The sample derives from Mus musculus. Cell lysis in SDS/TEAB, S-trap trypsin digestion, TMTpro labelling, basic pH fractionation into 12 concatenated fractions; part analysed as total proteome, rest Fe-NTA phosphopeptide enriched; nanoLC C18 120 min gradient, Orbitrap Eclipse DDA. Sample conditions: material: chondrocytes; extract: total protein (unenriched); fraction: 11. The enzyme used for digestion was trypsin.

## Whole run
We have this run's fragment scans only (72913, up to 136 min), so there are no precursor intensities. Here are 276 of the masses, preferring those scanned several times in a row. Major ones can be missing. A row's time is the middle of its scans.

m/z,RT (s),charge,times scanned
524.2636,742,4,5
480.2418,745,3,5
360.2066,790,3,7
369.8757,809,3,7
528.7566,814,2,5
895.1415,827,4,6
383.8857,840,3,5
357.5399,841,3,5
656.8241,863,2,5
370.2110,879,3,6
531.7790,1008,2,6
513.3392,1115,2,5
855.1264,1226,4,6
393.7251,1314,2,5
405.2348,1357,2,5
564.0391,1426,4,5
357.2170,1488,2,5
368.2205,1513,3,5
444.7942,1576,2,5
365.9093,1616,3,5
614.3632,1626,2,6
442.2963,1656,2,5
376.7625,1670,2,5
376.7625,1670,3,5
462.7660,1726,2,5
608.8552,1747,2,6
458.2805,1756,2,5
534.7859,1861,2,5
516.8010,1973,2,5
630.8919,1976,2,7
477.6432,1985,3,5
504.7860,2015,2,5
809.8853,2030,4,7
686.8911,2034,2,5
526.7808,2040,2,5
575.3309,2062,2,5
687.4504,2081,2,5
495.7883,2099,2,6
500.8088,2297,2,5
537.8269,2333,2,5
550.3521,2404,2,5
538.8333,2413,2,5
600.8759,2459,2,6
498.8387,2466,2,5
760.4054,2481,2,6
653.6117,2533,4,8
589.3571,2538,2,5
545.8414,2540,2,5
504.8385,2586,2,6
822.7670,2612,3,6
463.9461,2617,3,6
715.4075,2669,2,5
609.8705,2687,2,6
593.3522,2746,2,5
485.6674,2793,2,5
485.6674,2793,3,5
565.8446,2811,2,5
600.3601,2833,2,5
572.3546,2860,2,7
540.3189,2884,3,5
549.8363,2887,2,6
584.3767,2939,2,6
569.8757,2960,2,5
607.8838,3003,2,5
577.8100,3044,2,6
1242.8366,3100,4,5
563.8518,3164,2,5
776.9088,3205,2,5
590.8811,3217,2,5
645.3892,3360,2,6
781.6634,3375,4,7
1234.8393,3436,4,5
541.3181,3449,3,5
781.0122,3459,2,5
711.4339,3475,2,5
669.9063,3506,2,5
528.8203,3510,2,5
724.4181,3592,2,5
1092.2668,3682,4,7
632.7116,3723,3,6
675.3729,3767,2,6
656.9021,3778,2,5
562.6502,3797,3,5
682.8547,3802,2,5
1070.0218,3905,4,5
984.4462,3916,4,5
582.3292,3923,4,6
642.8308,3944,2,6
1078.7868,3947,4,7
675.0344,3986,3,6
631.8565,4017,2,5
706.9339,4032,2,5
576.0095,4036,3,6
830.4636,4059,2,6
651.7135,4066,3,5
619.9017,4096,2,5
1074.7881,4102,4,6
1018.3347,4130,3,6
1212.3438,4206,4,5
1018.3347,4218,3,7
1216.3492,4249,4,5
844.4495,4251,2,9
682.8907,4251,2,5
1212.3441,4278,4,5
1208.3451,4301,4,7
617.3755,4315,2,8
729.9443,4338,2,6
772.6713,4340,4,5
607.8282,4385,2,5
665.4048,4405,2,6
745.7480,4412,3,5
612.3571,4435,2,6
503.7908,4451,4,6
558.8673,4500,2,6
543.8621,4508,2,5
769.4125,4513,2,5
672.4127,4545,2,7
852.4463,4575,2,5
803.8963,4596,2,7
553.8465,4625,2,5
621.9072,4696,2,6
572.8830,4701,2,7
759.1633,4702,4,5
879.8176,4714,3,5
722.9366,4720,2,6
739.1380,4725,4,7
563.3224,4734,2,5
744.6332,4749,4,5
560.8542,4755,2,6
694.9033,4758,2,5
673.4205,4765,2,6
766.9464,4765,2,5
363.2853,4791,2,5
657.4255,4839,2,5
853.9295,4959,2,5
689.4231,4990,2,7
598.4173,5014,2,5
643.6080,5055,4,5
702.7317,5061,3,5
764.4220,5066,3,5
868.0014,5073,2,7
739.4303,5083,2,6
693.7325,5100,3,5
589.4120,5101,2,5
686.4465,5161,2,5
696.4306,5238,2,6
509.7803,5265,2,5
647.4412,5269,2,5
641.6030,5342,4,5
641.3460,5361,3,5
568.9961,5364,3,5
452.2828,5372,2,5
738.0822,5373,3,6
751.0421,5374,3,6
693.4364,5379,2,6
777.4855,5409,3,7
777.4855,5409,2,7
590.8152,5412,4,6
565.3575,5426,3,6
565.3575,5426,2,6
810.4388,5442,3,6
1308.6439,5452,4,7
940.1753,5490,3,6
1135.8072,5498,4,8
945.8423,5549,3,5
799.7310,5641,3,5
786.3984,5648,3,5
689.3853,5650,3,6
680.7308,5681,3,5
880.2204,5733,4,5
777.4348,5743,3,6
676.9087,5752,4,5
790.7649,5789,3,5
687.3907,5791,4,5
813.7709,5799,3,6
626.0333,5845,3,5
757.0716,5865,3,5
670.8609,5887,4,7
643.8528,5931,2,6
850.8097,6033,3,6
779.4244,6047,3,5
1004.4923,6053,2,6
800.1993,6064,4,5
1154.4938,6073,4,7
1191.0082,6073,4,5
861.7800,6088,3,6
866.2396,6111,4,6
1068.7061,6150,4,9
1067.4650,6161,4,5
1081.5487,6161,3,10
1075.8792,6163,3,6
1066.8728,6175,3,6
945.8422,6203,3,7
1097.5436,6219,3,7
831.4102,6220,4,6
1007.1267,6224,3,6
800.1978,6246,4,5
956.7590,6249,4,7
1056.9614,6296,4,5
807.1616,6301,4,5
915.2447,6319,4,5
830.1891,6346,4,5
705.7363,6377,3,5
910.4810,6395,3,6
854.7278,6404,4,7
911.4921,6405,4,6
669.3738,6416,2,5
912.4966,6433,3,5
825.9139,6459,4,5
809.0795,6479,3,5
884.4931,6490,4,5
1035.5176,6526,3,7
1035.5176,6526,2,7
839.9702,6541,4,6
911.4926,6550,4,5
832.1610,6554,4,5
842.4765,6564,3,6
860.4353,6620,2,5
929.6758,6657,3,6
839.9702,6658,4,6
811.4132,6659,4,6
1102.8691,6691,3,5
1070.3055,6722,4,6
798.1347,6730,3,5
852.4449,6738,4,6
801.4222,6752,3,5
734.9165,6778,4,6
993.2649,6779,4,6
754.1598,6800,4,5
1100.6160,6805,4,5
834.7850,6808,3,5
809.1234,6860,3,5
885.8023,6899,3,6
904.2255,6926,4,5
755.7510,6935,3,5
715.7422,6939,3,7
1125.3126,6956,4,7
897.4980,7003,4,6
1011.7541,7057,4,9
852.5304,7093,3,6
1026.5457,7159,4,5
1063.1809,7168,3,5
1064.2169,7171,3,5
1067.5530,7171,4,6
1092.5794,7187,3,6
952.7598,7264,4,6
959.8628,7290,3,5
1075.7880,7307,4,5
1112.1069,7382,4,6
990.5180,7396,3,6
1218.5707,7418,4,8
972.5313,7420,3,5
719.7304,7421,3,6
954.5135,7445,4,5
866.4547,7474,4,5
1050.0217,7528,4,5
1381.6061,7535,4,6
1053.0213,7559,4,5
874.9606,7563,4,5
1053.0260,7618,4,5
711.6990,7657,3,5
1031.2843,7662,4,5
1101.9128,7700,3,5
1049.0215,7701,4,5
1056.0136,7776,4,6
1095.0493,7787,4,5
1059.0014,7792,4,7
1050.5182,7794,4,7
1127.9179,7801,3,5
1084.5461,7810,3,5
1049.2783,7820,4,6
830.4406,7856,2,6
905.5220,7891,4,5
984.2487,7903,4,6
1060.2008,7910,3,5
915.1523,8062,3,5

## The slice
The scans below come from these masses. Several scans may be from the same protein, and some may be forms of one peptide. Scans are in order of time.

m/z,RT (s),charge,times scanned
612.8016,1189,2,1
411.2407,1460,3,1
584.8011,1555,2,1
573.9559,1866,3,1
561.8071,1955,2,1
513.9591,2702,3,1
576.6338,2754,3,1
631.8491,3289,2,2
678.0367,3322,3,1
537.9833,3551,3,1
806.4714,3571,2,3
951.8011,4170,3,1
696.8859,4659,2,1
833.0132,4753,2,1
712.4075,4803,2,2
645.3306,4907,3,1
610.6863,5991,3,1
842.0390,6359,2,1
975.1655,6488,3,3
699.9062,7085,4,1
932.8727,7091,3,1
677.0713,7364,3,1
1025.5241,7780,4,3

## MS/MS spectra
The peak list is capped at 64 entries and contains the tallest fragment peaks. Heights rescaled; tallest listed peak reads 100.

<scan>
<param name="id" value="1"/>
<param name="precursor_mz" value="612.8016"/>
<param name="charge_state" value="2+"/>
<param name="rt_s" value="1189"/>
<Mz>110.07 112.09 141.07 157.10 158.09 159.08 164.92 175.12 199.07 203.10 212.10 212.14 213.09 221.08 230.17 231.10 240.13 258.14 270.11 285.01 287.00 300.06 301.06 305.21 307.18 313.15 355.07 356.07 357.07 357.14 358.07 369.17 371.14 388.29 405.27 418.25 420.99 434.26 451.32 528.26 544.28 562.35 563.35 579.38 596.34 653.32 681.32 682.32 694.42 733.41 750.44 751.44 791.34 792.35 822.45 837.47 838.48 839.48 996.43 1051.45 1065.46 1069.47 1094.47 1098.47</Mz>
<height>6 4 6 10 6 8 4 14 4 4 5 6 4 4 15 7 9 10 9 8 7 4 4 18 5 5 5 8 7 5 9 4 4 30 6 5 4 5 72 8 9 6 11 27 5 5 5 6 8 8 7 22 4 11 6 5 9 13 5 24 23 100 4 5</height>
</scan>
Fragment assignments:
  175.12 y1 +R
  544.28 y5
  791.34 y7 +SC[Carbamidomethyl]
  434.26 b1 +[TMTpro]-E
  681.32 b3 +SC[Carbamidomethyl]
  158.09 y1-17
  653.32 a3
  112.09 R-17 immonium
  305.21 cleaved tag
ID: [TMTpro]-ESC[Carbamidomethyl]PNTGR (0.80)

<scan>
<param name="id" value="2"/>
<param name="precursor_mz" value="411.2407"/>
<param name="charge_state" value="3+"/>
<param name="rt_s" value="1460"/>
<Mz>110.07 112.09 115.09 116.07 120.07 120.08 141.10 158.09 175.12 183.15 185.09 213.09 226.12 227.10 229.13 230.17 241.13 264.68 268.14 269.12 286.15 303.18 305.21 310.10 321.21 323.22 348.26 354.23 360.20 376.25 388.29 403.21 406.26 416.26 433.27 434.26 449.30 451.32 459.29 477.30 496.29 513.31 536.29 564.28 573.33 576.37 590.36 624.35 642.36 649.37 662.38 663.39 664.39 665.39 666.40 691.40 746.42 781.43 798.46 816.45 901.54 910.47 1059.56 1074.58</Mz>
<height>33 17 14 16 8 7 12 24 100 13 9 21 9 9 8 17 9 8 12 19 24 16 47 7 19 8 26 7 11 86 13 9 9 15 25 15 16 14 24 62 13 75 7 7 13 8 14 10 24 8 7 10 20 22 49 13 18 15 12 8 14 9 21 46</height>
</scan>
Fragment assignments:
  175.12 y1 +R
  303.18 y2 +Q
  416.26 y3 +I
  513.31 y4 +P
  642.36 y5 +E
  798.46 y6 +R
  434.26 b1 +[TMTpro]-E
  590.36 b2 +R
  360.20 b3^2+ +E
  816.45 b4 +P
  158.09 y1-17
  286.15 y2-17
  496.29 y4-17
  624.35 y5-18
  781.43 y6-17
  573.33 b2-17
  406.26 a1
  691.40 a3
  112.09 R-17 immonium
  305.21 cleaved tag
ID: [TMTpro]-EREPIQR (0.99)

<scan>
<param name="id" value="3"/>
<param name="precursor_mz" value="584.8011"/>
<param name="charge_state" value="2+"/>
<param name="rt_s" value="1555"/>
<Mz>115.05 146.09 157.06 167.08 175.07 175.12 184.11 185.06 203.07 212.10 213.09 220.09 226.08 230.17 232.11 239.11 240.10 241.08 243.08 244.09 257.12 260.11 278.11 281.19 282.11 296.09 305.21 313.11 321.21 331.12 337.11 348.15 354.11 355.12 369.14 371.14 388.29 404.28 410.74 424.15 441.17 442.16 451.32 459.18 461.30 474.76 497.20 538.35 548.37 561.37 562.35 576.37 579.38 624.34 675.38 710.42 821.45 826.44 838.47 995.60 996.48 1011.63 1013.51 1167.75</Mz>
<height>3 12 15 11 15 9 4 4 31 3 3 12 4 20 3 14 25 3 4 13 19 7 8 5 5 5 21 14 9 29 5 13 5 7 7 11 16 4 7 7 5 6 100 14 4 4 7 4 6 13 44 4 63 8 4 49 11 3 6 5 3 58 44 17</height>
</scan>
Fragment assignments:
  451.32 y1 +K[TMTpro]
  579.38 y2 +Q
  710.42 y3 +M
  838.47 y4 +Q
  203.07 b2 +SD
  331.12 b3 +Q
  459.18 b4 +Q
  561.37 y2-18
  562.35 y2-17
  821.45 y4-17
  185.06 b2-18
  313.11 b3-18
  441.17 b4-18
  442.16 b4-17
  175.07 a2
  232.11 int QM-28
  244.09 int DQ
  257.12 int QQ
  260.11 int QM
  305.21 cleaved tag
ID: SDQQMQK[TMTpro] (0.99)

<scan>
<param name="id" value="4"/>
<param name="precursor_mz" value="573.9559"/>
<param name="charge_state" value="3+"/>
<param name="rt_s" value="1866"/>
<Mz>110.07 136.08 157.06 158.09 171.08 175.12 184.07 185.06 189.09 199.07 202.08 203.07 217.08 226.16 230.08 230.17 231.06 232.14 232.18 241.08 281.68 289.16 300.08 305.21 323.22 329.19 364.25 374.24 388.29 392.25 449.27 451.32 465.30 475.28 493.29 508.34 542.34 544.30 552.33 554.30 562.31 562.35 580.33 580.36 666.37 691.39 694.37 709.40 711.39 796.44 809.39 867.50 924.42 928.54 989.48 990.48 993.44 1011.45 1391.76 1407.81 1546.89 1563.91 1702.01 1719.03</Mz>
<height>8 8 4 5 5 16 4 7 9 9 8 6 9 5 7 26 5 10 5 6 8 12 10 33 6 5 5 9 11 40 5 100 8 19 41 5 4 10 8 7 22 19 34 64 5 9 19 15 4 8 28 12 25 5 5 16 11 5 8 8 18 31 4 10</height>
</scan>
Fragment assignments:
  451.32 y1 +K[TMTpro]
  226.16 y1^2+
  580.36 y2 +E
  709.40 y3 +E
  796.44 y4 +S
  392.25 b1 +[TMTpro]-S
  493.29 b2 +T
  580.33 b3 +S
  694.37 b4 +N
  809.39 b5 +D
  924.42 b6 +D
  1011.45 b7 +S
  562.35 y2-18
  281.68 y2-18^2+
  691.39 y3-18
  475.28 b2-18
  562.31 b3-18
  993.44 b7-18
  364.25 a1
  465.30 a2
  552.33 a3
  666.37 a4
  171.08 int TS-18
  184.07 int SN-18
  185.06 int DS-18
  189.09 int TS
  199.07 int SE-18
  202.08 int SN
  203.07 int DS
  217.08 int SE
  230.08 int ND
  231.06 int DD
  305.21 cleaved tag
ID: [TMTpro]-STSNDDSEEK[TMTpro] (0.99)

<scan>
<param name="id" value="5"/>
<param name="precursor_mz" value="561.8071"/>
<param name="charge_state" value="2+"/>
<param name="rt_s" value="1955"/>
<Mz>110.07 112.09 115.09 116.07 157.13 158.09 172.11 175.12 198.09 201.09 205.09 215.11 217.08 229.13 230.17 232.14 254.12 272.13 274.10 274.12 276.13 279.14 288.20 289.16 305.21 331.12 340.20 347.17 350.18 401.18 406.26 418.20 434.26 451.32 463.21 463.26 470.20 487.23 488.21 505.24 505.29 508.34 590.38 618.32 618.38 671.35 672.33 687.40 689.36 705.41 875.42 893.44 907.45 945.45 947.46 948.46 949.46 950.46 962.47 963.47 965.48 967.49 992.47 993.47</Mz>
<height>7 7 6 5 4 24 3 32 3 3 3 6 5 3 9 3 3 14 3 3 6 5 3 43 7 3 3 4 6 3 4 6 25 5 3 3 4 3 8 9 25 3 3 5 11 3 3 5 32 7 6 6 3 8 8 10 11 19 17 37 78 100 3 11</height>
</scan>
Fragment assignments:
  175.12 y1 +R
  232.14 y2 +G
  289.16 y3 +G
  418.20 y4 +E
  505.24 y5 +S
  618.32 y6 +I
  689.36 y7 +A
  434.26 b1 +[TMTpro]-E
  505.29 b2 +A
  618.38 b3 +I
  705.41 b4 +S
  158.09 y1-17
  215.11 y2-17
  272.13 y3-17
  401.18 y4-17
  487.23 y5-18
  488.21 y5-17
  671.35 y7-18
  672.33 y7-17
  687.40 b4-18
  406.26 a1
  590.38 a3
  274.10 int SEG
  331.12 int SEGG
  112.09 R-17 immonium
  305.21 cleaved tag
ID: [TMTpro]-EAISEGGR (0.99)

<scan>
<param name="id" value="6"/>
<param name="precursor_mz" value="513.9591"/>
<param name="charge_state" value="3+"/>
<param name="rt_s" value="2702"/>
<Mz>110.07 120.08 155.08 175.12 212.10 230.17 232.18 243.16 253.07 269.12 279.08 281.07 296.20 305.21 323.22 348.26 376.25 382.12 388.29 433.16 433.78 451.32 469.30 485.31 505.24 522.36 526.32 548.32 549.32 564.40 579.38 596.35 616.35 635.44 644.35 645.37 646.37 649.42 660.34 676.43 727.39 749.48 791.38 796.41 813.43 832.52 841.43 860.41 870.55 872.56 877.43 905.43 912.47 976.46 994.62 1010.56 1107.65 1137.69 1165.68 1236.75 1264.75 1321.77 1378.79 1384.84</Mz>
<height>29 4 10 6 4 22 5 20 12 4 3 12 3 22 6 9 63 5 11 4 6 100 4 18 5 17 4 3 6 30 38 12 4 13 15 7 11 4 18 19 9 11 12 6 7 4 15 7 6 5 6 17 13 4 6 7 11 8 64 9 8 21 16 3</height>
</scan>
Fragment assignments:
  451.32 y1 +K[TMTpro]
  564.40 y2 +I
  635.44 y3 +A
  749.48 y4 +N
  376.25 b1 +[TMTpro]-A
  660.34 b3 +HM[Oxidation]
  791.38 b4 +M
  905.43 b5 +N
  976.46 b6 +A
  596.35 b3-64
  727.39 b4-64
  841.43 b5-64
  912.47 b6-64
  348.26 a1
  485.31 a2
  877.43 a5
  110.07 H immonium
  305.21 cleaved tag
ID: [TMTpro]-AHM[Oxidation]MNAIK[TMTpro] (0.55); or [TMTpro]-AHMM[Oxidation]NAIK[TMTpro] (0.45)

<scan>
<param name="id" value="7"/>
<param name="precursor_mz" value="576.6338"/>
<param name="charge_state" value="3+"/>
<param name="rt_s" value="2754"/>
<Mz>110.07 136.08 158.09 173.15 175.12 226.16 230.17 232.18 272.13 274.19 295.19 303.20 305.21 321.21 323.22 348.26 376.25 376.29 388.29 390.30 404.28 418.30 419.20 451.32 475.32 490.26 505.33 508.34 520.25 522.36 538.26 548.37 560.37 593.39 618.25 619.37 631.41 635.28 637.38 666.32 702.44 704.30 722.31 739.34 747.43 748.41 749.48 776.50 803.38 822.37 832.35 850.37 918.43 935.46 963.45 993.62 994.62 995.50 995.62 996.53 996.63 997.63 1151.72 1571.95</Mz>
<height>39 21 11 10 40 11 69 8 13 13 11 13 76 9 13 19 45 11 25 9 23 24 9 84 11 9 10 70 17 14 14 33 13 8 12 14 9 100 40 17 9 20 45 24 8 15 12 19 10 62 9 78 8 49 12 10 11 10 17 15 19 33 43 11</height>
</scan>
Fragment assignments:
  451.32 y1 +K[TMTpro]
  226.16 y1^2+
  508.34 y2 +G
  637.38 y3 +E
  272.13 b2 +RD
  419.20 b3 +F
  520.25 b4 +T
  635.28 b5 +D
  722.31 b6 +S
  850.37 b7 +Q
  963.45 b8 +L
  619.37 y3-18
  747.43 y4-18
  748.41 y4-17
  618.25 b5-17
  704.30 b6-18
  832.35 b7-18
  822.37 a7
  935.46 a8
  305.21 cleaved tag
ID: RDFTDSQLQEGK[TMTpro] (0.99)

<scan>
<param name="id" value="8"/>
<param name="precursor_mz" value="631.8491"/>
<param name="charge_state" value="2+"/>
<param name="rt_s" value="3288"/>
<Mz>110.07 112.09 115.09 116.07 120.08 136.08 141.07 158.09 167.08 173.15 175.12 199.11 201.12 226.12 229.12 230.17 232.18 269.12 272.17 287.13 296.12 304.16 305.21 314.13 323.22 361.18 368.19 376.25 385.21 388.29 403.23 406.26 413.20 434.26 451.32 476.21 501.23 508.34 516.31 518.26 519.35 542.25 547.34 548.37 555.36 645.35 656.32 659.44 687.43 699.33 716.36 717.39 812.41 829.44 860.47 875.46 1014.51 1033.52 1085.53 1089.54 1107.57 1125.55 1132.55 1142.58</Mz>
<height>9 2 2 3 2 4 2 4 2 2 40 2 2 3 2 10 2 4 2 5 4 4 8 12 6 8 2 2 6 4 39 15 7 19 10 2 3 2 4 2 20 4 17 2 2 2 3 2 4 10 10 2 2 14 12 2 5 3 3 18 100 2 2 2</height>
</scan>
Fragment assignments:
  175.12 y1 +R
  304.16 y2 +E
  403.23 y3 +V
  518.26 y4 +D
  716.36 y6 +PT
  829.44 y7 +I
  434.26 b1 +[TMTpro]-E
  547.34 b2 +I
  860.47 b5 +PTD
  158.09 y1-17
  287.13 y2-17
  501.23 y4-17
  699.33 y6-17
  812.41 y7-17
  406.26 a1
  519.35 a2
  199.11 int PT
  201.12 int VE-28
  229.12 int VE
  296.12 int PTD-18
  314.13 int PTD
  413.20 int PTDV
  542.25 int PTDVE
  112.09 R-17 immonium
  305.21 cleaved tag
ID: [TMTpro]-EIPTDVER (0.99)

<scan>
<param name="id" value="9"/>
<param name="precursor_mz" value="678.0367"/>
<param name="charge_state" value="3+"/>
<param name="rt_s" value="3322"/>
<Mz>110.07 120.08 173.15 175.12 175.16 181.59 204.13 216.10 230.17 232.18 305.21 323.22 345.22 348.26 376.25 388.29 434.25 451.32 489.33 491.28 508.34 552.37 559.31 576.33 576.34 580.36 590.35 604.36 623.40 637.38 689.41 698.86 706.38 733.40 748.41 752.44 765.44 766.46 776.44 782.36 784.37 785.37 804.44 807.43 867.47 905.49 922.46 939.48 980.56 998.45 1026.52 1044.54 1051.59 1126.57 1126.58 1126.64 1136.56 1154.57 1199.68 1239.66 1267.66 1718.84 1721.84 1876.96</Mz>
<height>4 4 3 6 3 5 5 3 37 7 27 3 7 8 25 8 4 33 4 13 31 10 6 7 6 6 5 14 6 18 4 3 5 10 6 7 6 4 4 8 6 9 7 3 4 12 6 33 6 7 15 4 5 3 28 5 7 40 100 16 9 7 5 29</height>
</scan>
Compared with scan 7, the neutral mass is about 304.21 Da heavier. Shared peaks include scan 7's y1, y2 and y3. Moved by the same mass: that scan's b2 to 576.34, b5 to 939.48, b6 to 1026.52, b7 to 1154.57, b8 to 1267.66.
Fragment assignments:
  451.32 y1 +K[TMTpro]
  508.34 y2 +G
  637.38 y3 +E
  765.44 y4 +Q
  576.34 b2 +[TMTpro]-RD
  939.48 b5 +FTD
  1026.52 b6 +S
  1154.57 b7 +Q
  1267.66 b8 +L
  748.41 y4-17
  559.31 b2-17
  706.38 b3-17
  807.43 b4-17
  922.46 b5-17
  1136.56 b7-18
  1126.58 a7
  1239.66 a8
  120.08 F immonium
  305.21 cleaved tag
ID: [TMTpro]-RDFTDSQLQEGK[TMTpro] (0.99)

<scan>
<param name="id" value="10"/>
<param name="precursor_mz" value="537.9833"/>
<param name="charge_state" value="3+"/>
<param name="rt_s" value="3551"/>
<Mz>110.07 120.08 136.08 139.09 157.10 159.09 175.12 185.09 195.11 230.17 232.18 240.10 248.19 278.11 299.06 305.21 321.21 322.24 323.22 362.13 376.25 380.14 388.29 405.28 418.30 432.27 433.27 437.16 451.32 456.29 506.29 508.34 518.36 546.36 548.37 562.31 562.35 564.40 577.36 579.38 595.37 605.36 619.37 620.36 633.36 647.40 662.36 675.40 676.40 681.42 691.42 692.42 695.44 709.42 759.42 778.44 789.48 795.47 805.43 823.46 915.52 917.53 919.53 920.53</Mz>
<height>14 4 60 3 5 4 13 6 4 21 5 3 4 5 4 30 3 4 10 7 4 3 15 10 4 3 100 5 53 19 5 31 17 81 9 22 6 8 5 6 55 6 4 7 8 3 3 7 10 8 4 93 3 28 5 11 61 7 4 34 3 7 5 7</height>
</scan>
Fragment assignments:
  451.32 y1 +K[TMTpro]
  508.34 y2 +G
  595.37 y3 +S
  692.42 y4 +P
  789.48 y5 +P
  433.27 b1 +[TMTpro]-Q
  546.36 b2 +I
  709.42 b3 +Y
  823.46 b4 +N
  577.36 y3-18
  675.40 y4-17
  405.28 a1
  518.36 a2
  681.42 a3
  795.47 a4
  157.10 int PS-28
  185.09 int PS
  195.11 int PP
  278.11 int YN
  136.08 Y immonium
  305.21 cleaved tag
ID: [TMTpro]-QIYNPPSGK[TMTpro] (0.99)

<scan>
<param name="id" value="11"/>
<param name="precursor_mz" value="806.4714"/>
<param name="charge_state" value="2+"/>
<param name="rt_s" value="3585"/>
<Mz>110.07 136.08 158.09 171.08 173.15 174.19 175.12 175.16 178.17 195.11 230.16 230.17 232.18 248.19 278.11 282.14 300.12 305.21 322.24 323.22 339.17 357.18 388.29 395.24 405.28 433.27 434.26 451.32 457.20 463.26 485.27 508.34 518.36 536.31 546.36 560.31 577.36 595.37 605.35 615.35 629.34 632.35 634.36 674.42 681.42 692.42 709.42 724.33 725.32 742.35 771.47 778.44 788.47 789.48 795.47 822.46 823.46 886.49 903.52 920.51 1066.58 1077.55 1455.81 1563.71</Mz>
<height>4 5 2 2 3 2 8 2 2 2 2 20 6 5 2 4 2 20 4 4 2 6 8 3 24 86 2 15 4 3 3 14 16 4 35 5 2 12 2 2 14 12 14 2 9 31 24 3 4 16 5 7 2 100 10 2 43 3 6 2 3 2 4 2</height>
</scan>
Same neutral mass as scan 10, at another charge. Recurring here: that scan's b2, b3, b4, y1, y2, y3, y4 and y5.
Fragment assignments:
  451.32 y1 +K[TMTpro]
  508.34 y2 +G
  595.37 y3 +S
  692.42 y4 +P
  789.48 y5 +P
  395.24 y5^2+
  903.52 y6 +N
  1066.58 y7 +Y
  433.27 b1 +[TMTpro]-Q
  546.36 b2 +I
  709.42 b3 +Y
  823.46 b4 +N
  920.51 b5 +P
  577.36 y3-18
  674.42 y4-18
  771.47 y5-18
  886.49 y6-17
  405.28 a1
  518.36 a2
  681.42 a3
  795.47 a4
  195.11 int PP
  278.11 int YN
  282.14 int PPS
  339.17 int PPSG
  136.08 Y immonium
  305.21 cleaved tag
ID: [TMTpro]-QIYNPPSGK[TMTpro] (0.99)

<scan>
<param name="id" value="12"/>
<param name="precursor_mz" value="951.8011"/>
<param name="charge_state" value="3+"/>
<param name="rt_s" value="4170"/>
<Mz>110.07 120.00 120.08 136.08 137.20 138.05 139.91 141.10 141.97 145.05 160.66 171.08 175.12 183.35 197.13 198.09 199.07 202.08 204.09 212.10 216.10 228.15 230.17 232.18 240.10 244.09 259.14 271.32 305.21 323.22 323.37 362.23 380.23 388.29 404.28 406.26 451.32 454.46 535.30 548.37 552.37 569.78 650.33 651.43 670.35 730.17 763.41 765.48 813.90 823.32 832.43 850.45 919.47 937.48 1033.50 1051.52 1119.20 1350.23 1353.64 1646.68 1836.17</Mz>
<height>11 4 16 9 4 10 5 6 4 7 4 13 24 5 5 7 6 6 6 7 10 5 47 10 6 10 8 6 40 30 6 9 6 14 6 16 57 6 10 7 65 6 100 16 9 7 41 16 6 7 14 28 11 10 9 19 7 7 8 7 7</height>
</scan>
Fragment assignments:
  451.32 y1 +K[TMTpro]
  552.37 y2 +T
  651.43 y3 +V
  765.48 y4 +N
  406.26 b1 +[TMTpro]-T
  535.30 b2 +E
  650.33 b3 +D
  763.41 b4 +I
  850.45 b5 +S
  937.48 b6 +S
  1051.52 b7 +N
  1353.64 b10 +SSQ
  832.43 b5-18
  919.47 b6-18
  1033.50 b7-18
  198.09 int SQ-18
  202.08 int SN
  216.10 int SQ
  244.09 int QD
  120.08 F immonium
  305.21 cleaved tag
ID: [TMTpro]-TEDISSNSSQQDTDFENVTK[TMTpro] (0.99)

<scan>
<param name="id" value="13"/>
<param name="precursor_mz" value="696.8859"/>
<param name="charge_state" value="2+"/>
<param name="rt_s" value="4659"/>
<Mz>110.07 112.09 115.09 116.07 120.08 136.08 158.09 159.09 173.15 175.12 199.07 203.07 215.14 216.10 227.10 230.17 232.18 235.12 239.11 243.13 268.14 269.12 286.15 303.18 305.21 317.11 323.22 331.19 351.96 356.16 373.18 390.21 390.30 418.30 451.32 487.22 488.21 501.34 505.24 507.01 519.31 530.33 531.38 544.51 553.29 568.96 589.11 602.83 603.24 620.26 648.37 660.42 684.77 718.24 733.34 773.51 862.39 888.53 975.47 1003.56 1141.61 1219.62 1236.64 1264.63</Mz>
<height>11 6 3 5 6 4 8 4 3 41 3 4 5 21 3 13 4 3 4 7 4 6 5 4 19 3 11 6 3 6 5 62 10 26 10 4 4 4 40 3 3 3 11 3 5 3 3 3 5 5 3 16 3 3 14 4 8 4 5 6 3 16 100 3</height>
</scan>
Fragment assignments:
  175.12 y1 +R
  303.18 y2 +Q
  390.21 y3 +S
  505.24 y4 +D
  620.26 y5 +D
  733.34 y6 +L
  862.39 y7 +E
  975.47 y8 +I
  418.30 b1 +[TMTpro]-L
  531.38 b2 +I
  660.42 b3 +E
  773.51 b4 +L
  888.53 b5 +D
  1003.56 b6 +D
  158.09 y1-17
  286.15 y2-17
  373.18 y3-17
  487.22 y4-18
  488.21 y4-17
  603.24 y5-17
  390.30 a1
  203.07 int DS
  215.14 int IE-28
  216.10 int SQ
  243.13 int IE
  112.09 R-17 immonium
  305.21 cleaved tag
ID: [TMTpro]-LIELDDSQR (0.99)

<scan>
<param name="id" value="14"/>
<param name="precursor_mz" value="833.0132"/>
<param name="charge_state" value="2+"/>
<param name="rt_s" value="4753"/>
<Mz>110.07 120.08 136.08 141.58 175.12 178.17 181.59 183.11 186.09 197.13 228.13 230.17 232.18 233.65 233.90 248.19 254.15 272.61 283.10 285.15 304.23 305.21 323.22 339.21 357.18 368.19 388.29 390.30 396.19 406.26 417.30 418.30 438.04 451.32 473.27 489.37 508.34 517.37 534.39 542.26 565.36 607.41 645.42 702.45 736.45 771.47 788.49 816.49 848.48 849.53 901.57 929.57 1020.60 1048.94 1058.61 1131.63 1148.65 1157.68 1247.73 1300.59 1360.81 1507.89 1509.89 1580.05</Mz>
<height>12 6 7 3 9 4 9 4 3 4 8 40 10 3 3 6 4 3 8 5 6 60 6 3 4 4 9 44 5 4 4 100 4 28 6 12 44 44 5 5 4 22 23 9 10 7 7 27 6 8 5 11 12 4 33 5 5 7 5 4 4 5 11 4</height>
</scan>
Fragment assignments:
  451.32 y1 +K[TMTpro]
  508.34 y2 +G
  607.41 y3 +V
  736.45 y4 +E
  849.53 y5 +L
  1020.60 y7 +GN
  1148.65 y8 +Q
  1247.73 y9 +V
  418.30 b1 +[TMTpro]-L
  517.37 b2 +V
  645.42 b3 +Q
  702.45 b4 +G
  816.49 b5 +N
  929.57 b6 +L
  1058.61 b7 +E
  1157.68 b8 +V
  1131.63 y8-17
  390.30 a1
  489.37 a2
  788.49 a5
  901.57 a6
  186.09 int QG
  228.13 int VQ
  285.15 int VQG
  357.18 int NLE
  305.21 cleaved tag
ID: [TMTpro]-LVQGNLEVGK[TMTpro] (0.99)

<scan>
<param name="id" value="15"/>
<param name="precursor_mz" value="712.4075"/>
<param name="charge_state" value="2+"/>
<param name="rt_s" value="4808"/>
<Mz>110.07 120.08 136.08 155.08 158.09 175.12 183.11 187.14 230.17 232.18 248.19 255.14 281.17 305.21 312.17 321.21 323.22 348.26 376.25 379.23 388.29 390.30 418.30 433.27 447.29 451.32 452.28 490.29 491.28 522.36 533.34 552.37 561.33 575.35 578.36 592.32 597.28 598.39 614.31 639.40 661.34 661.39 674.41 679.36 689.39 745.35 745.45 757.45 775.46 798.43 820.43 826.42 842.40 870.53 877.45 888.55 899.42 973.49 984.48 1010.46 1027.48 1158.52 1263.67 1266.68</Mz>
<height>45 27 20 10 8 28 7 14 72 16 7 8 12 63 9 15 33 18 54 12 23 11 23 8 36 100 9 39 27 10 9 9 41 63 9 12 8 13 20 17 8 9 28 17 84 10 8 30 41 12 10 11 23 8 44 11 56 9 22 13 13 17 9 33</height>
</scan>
Fragment assignments:
  451.32 y1 +K[TMTpro]
  598.39 y2 +F
  745.45 y3 +F
  376.25 b1 +[TMTpro]-A
  491.28 b2 +D
  592.32 b3 +T
  679.36 b4 +S
  826.42 b5 +F
  973.49 b6 +F
  661.34 b4-18
  348.26 a1
  798.43 a5
  120.08 F immonium
  305.21 cleaved tag
ID: [TMTpro]-ADTSFFK[TMTpro] (0.99)
Probably co-isolated: [TMTpro]-AAQVTIQSSGTFSTK[TMTpro]/3 at m/z 712.07, with b2 447.29, y2 552.37, b3 575.35, y3 639.40, b4 674.41, b5 775.46, b6 888.55

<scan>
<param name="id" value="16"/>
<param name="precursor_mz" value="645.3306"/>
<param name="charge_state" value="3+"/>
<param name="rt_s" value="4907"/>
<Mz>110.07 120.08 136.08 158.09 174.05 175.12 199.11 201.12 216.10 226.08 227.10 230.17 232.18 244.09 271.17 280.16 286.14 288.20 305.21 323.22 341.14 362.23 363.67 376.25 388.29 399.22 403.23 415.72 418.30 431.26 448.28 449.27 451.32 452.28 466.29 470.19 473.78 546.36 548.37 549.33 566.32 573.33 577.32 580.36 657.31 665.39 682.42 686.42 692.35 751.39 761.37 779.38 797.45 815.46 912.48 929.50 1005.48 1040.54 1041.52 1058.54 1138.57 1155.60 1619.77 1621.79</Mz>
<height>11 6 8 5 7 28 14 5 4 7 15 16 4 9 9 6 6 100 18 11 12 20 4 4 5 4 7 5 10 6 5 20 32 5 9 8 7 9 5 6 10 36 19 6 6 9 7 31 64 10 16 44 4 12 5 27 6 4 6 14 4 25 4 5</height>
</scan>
Fragment assignments:
  175.12 y1 +R
  288.20 y2 +L
  403.23 y3 +D
  573.33 y5 +GL
  686.42 y6 +L
  815.46 y7 +E
  929.50 y8 +N
  1058.54 y9 +E
  1155.60 y10 +P
  362.23 b1 +[TMTpro]-G
  449.27 b2 +S
  577.32 b3 +Q
  692.35 b4 +D
  779.38 b5 +S
  1005.48 b7 +PE
  158.09 y1-17
  271.17 y2-17
  797.45 y7-18
  912.48 y8-17
  1040.54 y9-18
  1041.52 y9-17
  1138.57 y10-17
  431.26 b2-18
  761.37 b5-18
  549.33 a3
  751.39 a5
  199.11 int PE-28
  216.10 int SQ
  227.10 int PE
  244.09 int QD
  286.14 int GLD
  341.14 int PEN
  399.22 int LGLD
  470.19 int PENE
  305.21 cleaved tag
ID: [TMTpro]-GSQDSPENELGLDLR (0.99)

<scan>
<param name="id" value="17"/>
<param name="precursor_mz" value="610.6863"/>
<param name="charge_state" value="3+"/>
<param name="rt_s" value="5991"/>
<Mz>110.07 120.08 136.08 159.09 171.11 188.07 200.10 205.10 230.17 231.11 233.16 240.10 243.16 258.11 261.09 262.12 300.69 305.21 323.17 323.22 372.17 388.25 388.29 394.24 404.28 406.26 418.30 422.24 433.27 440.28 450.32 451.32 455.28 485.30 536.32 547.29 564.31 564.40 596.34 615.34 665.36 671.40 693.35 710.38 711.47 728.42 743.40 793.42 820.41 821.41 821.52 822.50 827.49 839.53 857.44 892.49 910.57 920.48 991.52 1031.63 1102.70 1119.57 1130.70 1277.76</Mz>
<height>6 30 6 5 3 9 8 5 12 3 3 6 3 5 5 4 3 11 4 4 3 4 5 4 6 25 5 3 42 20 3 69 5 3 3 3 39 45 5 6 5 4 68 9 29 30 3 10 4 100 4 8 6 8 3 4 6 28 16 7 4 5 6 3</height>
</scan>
Fragment assignments:
  451.32 y1 +K[TMTpro]
  564.40 y2 +L
  711.47 y3 +F
  839.53 y4 +Q
  910.57 y5 +A
  433.27 b1 +[TMTpro]-Q
  564.31 b2 +M
  693.35 b3 +E
  821.41 b4 +Q
  920.48 b5 +V
  991.52 b6 +A
  1119.57 b7 +Q
  821.52 y4-18
  822.50 y4-17
  547.29 b2-17
  536.32 a2
  665.36 a3
  793.42 a4
  892.49 a5
  171.11 int VA
  200.10 int AQ
  240.10 int EQ-18
  258.11 int EQ
  261.09 int ME
  120.08 F immonium
  305.21 cleaved tag
ID: [TMTpro]-QMEQVAQFLK[TMTpro] (0.99)

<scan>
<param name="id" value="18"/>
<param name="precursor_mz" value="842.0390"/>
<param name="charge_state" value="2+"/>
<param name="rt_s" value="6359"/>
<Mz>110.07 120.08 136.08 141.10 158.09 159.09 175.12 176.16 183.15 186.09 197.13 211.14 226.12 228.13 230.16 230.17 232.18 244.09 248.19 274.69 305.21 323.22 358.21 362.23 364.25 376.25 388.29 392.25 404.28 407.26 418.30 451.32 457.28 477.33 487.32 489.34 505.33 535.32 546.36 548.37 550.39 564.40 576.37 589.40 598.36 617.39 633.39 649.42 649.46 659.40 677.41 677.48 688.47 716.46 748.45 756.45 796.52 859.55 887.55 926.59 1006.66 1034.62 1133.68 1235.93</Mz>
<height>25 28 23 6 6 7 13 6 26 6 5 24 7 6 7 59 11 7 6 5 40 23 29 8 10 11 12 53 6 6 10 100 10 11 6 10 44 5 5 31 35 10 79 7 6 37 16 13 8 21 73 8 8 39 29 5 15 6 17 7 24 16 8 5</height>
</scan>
Fragment assignments:
  451.32 y1 +K[TMTpro]
  550.39 y2 +V
  649.46 y3 +V
  796.52 y4 +F
  1006.66 y6 +PI
  392.25 b1 +[TMTpro]-S
  505.33 b2 +L
  576.37 b3 +A
  677.41 b4 +T
  887.55 b6 +PI
  1034.62 b7 +F
  1133.68 b8 +V
  487.32 b2-18
  659.40 b4-18
  756.45 b5-18
  364.25 a1
  477.33 a2
  548.37 a3
  649.42 a4
  859.55 a6
  183.15 int PI-28
  211.14 int PI
  358.21 int PIF
  457.28 int PIFV
  120.08 F immonium
  305.21 cleaved tag
ID: [TMTpro]-SLATPIFVVK[TMTpro] (0.99)

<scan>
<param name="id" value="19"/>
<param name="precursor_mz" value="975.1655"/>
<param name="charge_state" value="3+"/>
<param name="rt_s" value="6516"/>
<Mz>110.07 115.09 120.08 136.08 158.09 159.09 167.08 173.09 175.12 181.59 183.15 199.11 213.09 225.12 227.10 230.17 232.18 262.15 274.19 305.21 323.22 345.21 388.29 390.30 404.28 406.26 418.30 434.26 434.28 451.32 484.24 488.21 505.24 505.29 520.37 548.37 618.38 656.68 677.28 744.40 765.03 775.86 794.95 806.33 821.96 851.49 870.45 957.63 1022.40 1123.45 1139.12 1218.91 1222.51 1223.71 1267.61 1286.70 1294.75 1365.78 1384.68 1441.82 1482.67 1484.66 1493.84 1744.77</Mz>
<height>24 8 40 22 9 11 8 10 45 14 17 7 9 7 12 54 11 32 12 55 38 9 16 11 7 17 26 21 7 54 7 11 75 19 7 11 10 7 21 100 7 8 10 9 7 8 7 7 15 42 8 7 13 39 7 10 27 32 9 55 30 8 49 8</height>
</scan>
Fragment assignments:
  175.12 y1 +R
  262.15 y2 +S
  505.24 y4 +NE
  677.28 y6 +GD
  806.33 y7 +E
  1022.40 y9 +SE
  1123.45 y10 +T
  1222.51 y11 +V
  1482.67 y13 +FL
  1744.77 y15 +FD
  434.26 b1 +[TMTpro]-E
  505.29 b2 +A
  618.38 b3 +L
  1441.82 b7
  794.95 b8^2+ +F
  851.49 b9^2+ +L
  158.09 y1-17
  488.21 y4-17
  406.26 a1
  120.08 F immonium
  305.21 cleaved tag
ID: [TMTpro]-EALK[TMTpro]EFDFLVTSEEGDNESR (0.99)

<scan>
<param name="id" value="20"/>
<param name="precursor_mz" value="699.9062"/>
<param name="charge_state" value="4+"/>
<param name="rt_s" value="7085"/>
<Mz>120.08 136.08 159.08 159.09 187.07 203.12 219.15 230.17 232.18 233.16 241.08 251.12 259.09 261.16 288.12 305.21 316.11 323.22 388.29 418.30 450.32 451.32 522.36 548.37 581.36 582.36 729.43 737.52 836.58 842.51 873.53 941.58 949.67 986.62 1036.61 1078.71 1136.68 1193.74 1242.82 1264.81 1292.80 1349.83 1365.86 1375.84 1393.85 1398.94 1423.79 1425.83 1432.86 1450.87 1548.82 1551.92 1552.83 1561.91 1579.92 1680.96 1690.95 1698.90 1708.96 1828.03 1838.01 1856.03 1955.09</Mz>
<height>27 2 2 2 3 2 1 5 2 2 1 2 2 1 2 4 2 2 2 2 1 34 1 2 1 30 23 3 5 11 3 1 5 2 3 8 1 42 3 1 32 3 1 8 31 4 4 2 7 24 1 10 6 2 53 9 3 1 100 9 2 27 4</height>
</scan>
Fragment assignments:
  451.32 y1 +K[TMTpro]
  582.36 y2 +M
  729.43 y3 +F
  842.51 y4 +L
  941.58 y5 +V
  737.52 b1 +[TMTpro]-K[TMTpro]
  836.58 b2 +V
  949.67 b3 +L
  1078.71 b4 +E
  1193.74 b5 +D
  1292.80 b6 +V
  1393.85 b7 +T
  1450.87 b8 +G
  1579.92 b9 +E
  1708.96 b10 +E
  1856.03 b11 +F
  1955.09 b12 +V
  1375.84 b7-18
  1432.86 b8-18
  1561.91 b9-18
  1690.95 b10-18
  1838.01 b11-18
  1264.81 a6
  1365.86 a7
  1551.92 a9
  1680.96 a10
  1828.03 a11
  159.08 int TG
  187.07 int GE
  233.16 int LF-28
  241.08 int EE-18
  259.09 int EE
  261.16 int LF
  288.12 int TGE
  316.11 int GEE
  120.08 F immonium
  305.21 cleaved tag
ID: [TMTpro]-K[TMTpro]VLEDVTGEEFVLFMK[TMTpro] (0.99)

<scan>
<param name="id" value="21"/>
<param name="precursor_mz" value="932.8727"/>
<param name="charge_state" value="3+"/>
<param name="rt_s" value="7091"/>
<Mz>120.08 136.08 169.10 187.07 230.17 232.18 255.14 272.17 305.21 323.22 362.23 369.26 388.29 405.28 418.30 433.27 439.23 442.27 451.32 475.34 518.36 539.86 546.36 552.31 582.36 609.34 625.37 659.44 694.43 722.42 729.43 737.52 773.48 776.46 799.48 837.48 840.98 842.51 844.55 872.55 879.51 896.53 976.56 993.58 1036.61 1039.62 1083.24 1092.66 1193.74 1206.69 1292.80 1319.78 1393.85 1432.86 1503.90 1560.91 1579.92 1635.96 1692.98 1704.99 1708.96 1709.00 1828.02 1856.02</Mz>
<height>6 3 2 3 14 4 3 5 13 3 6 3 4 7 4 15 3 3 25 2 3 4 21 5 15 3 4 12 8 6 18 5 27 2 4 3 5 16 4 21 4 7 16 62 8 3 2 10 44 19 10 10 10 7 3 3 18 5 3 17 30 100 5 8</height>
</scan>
The same neutral mass as scan 20, at another charge and at about the same time. The peaks in common include that scan's b7, b9, b10, b11, y1, y2, y3 and y4.
Fragment assignments:
  451.32 y1 +K[TMTpro]
  582.36 y2 +M
  729.43 y3 +F
  842.51 y4 +L
  737.52 b1 +[TMTpro]-K[TMTpro]
  369.26 b1^2+
  475.34 b3^2+ +VL
  539.86 b4^2+ +E
  1193.74 b5 +D
  1292.80 b6 +V
  1393.85 b7 +T
  1579.92 b9 +GE
  1708.96 b10 +E
  1856.02 b11 +F
  1432.86 b8-18
  1828.02 a11
  120.08 F immonium
  305.21 cleaved tag
ID: [TMTpro]-K[TMTpro]VLEDVTGEEFVLFMK[TMTpro] (0.99)
Probably co-isolated: [TMTpro]-GALINVPPPFLGLPR/2 at m/z 933.07, with y2 272.17, b2 433.27, y4 442.27, b3 546.36, b4 659.44, b5 773.48, y7 799.48, b6 872.55, y8 896.53, y9 993.58, y10 1092.66, y11 1206.69, y12 1319.78, y14 1503.90

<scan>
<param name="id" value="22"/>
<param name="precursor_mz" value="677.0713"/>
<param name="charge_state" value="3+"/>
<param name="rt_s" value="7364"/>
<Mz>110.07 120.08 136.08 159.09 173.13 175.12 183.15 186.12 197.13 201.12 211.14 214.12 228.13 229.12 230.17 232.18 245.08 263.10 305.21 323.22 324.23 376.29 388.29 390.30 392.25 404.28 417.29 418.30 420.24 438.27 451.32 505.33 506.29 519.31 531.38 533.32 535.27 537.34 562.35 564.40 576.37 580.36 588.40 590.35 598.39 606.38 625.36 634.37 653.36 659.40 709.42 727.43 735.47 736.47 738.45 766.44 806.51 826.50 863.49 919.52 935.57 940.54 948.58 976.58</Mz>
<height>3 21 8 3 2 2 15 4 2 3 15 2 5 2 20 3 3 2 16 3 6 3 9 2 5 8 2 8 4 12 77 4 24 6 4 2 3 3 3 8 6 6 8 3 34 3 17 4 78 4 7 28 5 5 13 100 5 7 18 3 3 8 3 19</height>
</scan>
Fragment assignments:
  451.32 y1 +K[TMTpro]
  598.39 y2 +F
  727.43 y3 +E
  826.50 y4 +V
  940.54 y5 +N
  392.25 b1 +[TMTpro]-S
  506.29 b2 +N
  653.36 b3 +F
  766.44 b4 +L
  863.49 b5 +P
  976.58 b6 +L
  709.42 y3-18
  625.36 a3
  738.45 a4
  948.58 a6
  183.15 int LP-28
  186.12 int NV-28
  201.12 int VE-28
  211.14 int LP
  214.12 int NV
  228.13 int LN
  229.12 int VE
  324.23 int LPL
  438.27 int PLLN
  537.34 int PLLNV
  120.08 F immonium
  305.21 cleaved tag
ID: [TMTpro]-SNFLPLLNVEFK[TMTpro] (0.99)

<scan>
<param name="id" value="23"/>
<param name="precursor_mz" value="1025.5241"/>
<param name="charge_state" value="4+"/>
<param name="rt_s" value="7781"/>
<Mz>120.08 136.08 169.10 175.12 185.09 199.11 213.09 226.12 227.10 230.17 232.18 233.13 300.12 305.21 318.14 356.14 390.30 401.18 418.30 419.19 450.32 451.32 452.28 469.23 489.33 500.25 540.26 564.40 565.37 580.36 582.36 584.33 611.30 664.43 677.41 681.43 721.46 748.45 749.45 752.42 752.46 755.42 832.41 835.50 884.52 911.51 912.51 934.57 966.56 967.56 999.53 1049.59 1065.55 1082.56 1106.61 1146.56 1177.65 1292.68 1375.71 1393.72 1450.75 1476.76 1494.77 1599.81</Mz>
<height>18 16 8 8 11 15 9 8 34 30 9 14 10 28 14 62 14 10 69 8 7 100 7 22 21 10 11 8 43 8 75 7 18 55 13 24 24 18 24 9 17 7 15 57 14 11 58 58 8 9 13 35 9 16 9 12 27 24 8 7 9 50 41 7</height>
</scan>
Fragment assignments:
  451.32 y1 +K[TMTpro]
  582.36 y2 +M
  681.43 y3 +V
  752.46 y4 +A
  999.53 y6 +SC[Carbamidomethyl]
  1146.56 y7 +M[Oxidation]
  832.41 y12^2+
  418.30 b1 +[TMTpro]-I
  565.37 b2 +F
  664.43 b3 +V
  721.46 b4 +G
  835.50 b5 +N
  934.57 b6 +V
  1049.59 b7 +D
  1106.61 b8 +G
  1177.65 b9 +A
  1292.68 b10 +D
  1393.72 b11 +T
  1494.77 b12 +T
  1082.56 y7-64
  1599.81 y12-64
  1375.71 b11-18
  1476.76 b12-18
  390.30 a1
  169.10 int AP
  199.11 int TP
  227.10 int PE
  318.14 int PYG
  356.14 int PEE
  419.19 int PYGT
  469.23 int PEEL
  540.26 int PEELA
  611.30 int PEELAA
  120.08 F immonium
  136.08 Y immonium
  305.21 cleaved tag
ID: [TMTpro]-IFVGNVDGADTTPEELAALFAPYGTVM[Oxidation]SC[Carbamidomethyl]AVMK[TMTpro] (0.99)

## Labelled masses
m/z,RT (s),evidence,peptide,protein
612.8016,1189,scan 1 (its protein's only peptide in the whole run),[TMTpro]-ESC[Carbamidomethyl]PNTGR (uncertain),"Nsd2, if the peptide is right (rests on one peptide)"
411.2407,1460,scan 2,[TMTpro]-EREPIQR,Bod1l
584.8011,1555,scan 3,SDQQMQK[TMTpro],Ebna1bp2
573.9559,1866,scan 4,[TMTpro]-STSNDDSEEK[TMTpro],Bod1l
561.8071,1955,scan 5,[TMTpro]-EAISEGGR,Bod1l
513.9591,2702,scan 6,[TMTpro]-AHM[Oxidation]MNAIK[TMTpro] (site uncertain),Ebna1bp2
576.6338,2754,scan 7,RDFTDSQLQEGK[TMTpro],Tagln
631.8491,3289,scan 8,[TMTpro]-EIPTDVER,Bod1l
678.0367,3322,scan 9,[TMTpro]-RDFTDSQLQEGK[TMTpro],Tagln
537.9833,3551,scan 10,[TMTpro]-QIYNPPSGK[TMTpro],Api5
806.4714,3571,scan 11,[TMTpro]-QIYNPPSGK[TMTpro],Api5
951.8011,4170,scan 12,[TMTpro]-TEDISSNSSQQDTDFENVTK[TMTpro],Bod1l
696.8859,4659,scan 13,[TMTpro]-LIELDDSQR,Dennd4c
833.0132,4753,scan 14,[TMTpro]-LVQGNLEVGK[TMTpro],Vill
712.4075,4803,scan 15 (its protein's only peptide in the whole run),[TMTpro]-ADTSFFK[TMTpro],Tcaf1 (rests on one peptide)
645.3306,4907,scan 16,[TMTpro]-GSQDSPENELGLDLR,Vill
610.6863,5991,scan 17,[TMTpro]-QMEQVAQFLK[TMTpro],Tagln
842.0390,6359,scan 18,[TMTpro]-SLATPIFVVK[TMTpro],Vill
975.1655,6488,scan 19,[TMTpro]-EALK[TMTpro]EFDFLVTSEEGDNESR,Strn
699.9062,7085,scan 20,[TMTpro]-K[TMTpro]VLEDVTGEEFVLFMK[TMTpro],Api5
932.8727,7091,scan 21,[TMTpro]-K[TMTpro]VLEDVTGEEFVLFMK[TMTpro],Api5
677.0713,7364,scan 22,[TMTpro]-SNFLPLLNVEFK[TMTpro],Dennd4c
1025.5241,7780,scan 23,[TMTpro]-IFVGNVDGADTTPEELAALFAPYGTVM[Oxidation]SC[Carbamidomethyl]AVMK[TMTpro],Rbm14

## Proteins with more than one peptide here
- Scans 2, 4, 5, 8 and 12: 5 peptides of Biorientation of chromosomes in cell division protein 1-like 1 (Bod1l, E9Q6J5). These scans cover residues 1130-1149, 1215-1221, 1304-1311, 1448-1455 and 2865-2874 of its 3032 residues.
- Scans 3 and 6: 2 peptides of Probable rRNA-processing protein EBP2 (Ebna1bp2, Q9D903). These scans cover residues 143-149 and 193-200 of its 306 residues.
- Scans 7, 9 and 17: 2 peptides of Transgelin (Tagln, P37804). These scans cover residues 90-99 and 161-172 of its 201 residues.
- Scans 10, 11, 20 and 21: 2 peptides of Apoptosis inhibitor 5 (Api5, O35841). These scans cover residues 181-196 and 479-487 of its 504 residues.
- Scans 13 and 22: 2 peptides of DENN domain-containing protein 4C (Dennd4c, A6H8H2). These scans cover residues 673-681 and 1524-1535 of its 1906 residues.
- Scans 14, 16 and 18: 3 peptides of Villin-like protein (Vill, Q91YD6). These scans cover residues 363-372, 682-691 and 762-776 of its 859 residues.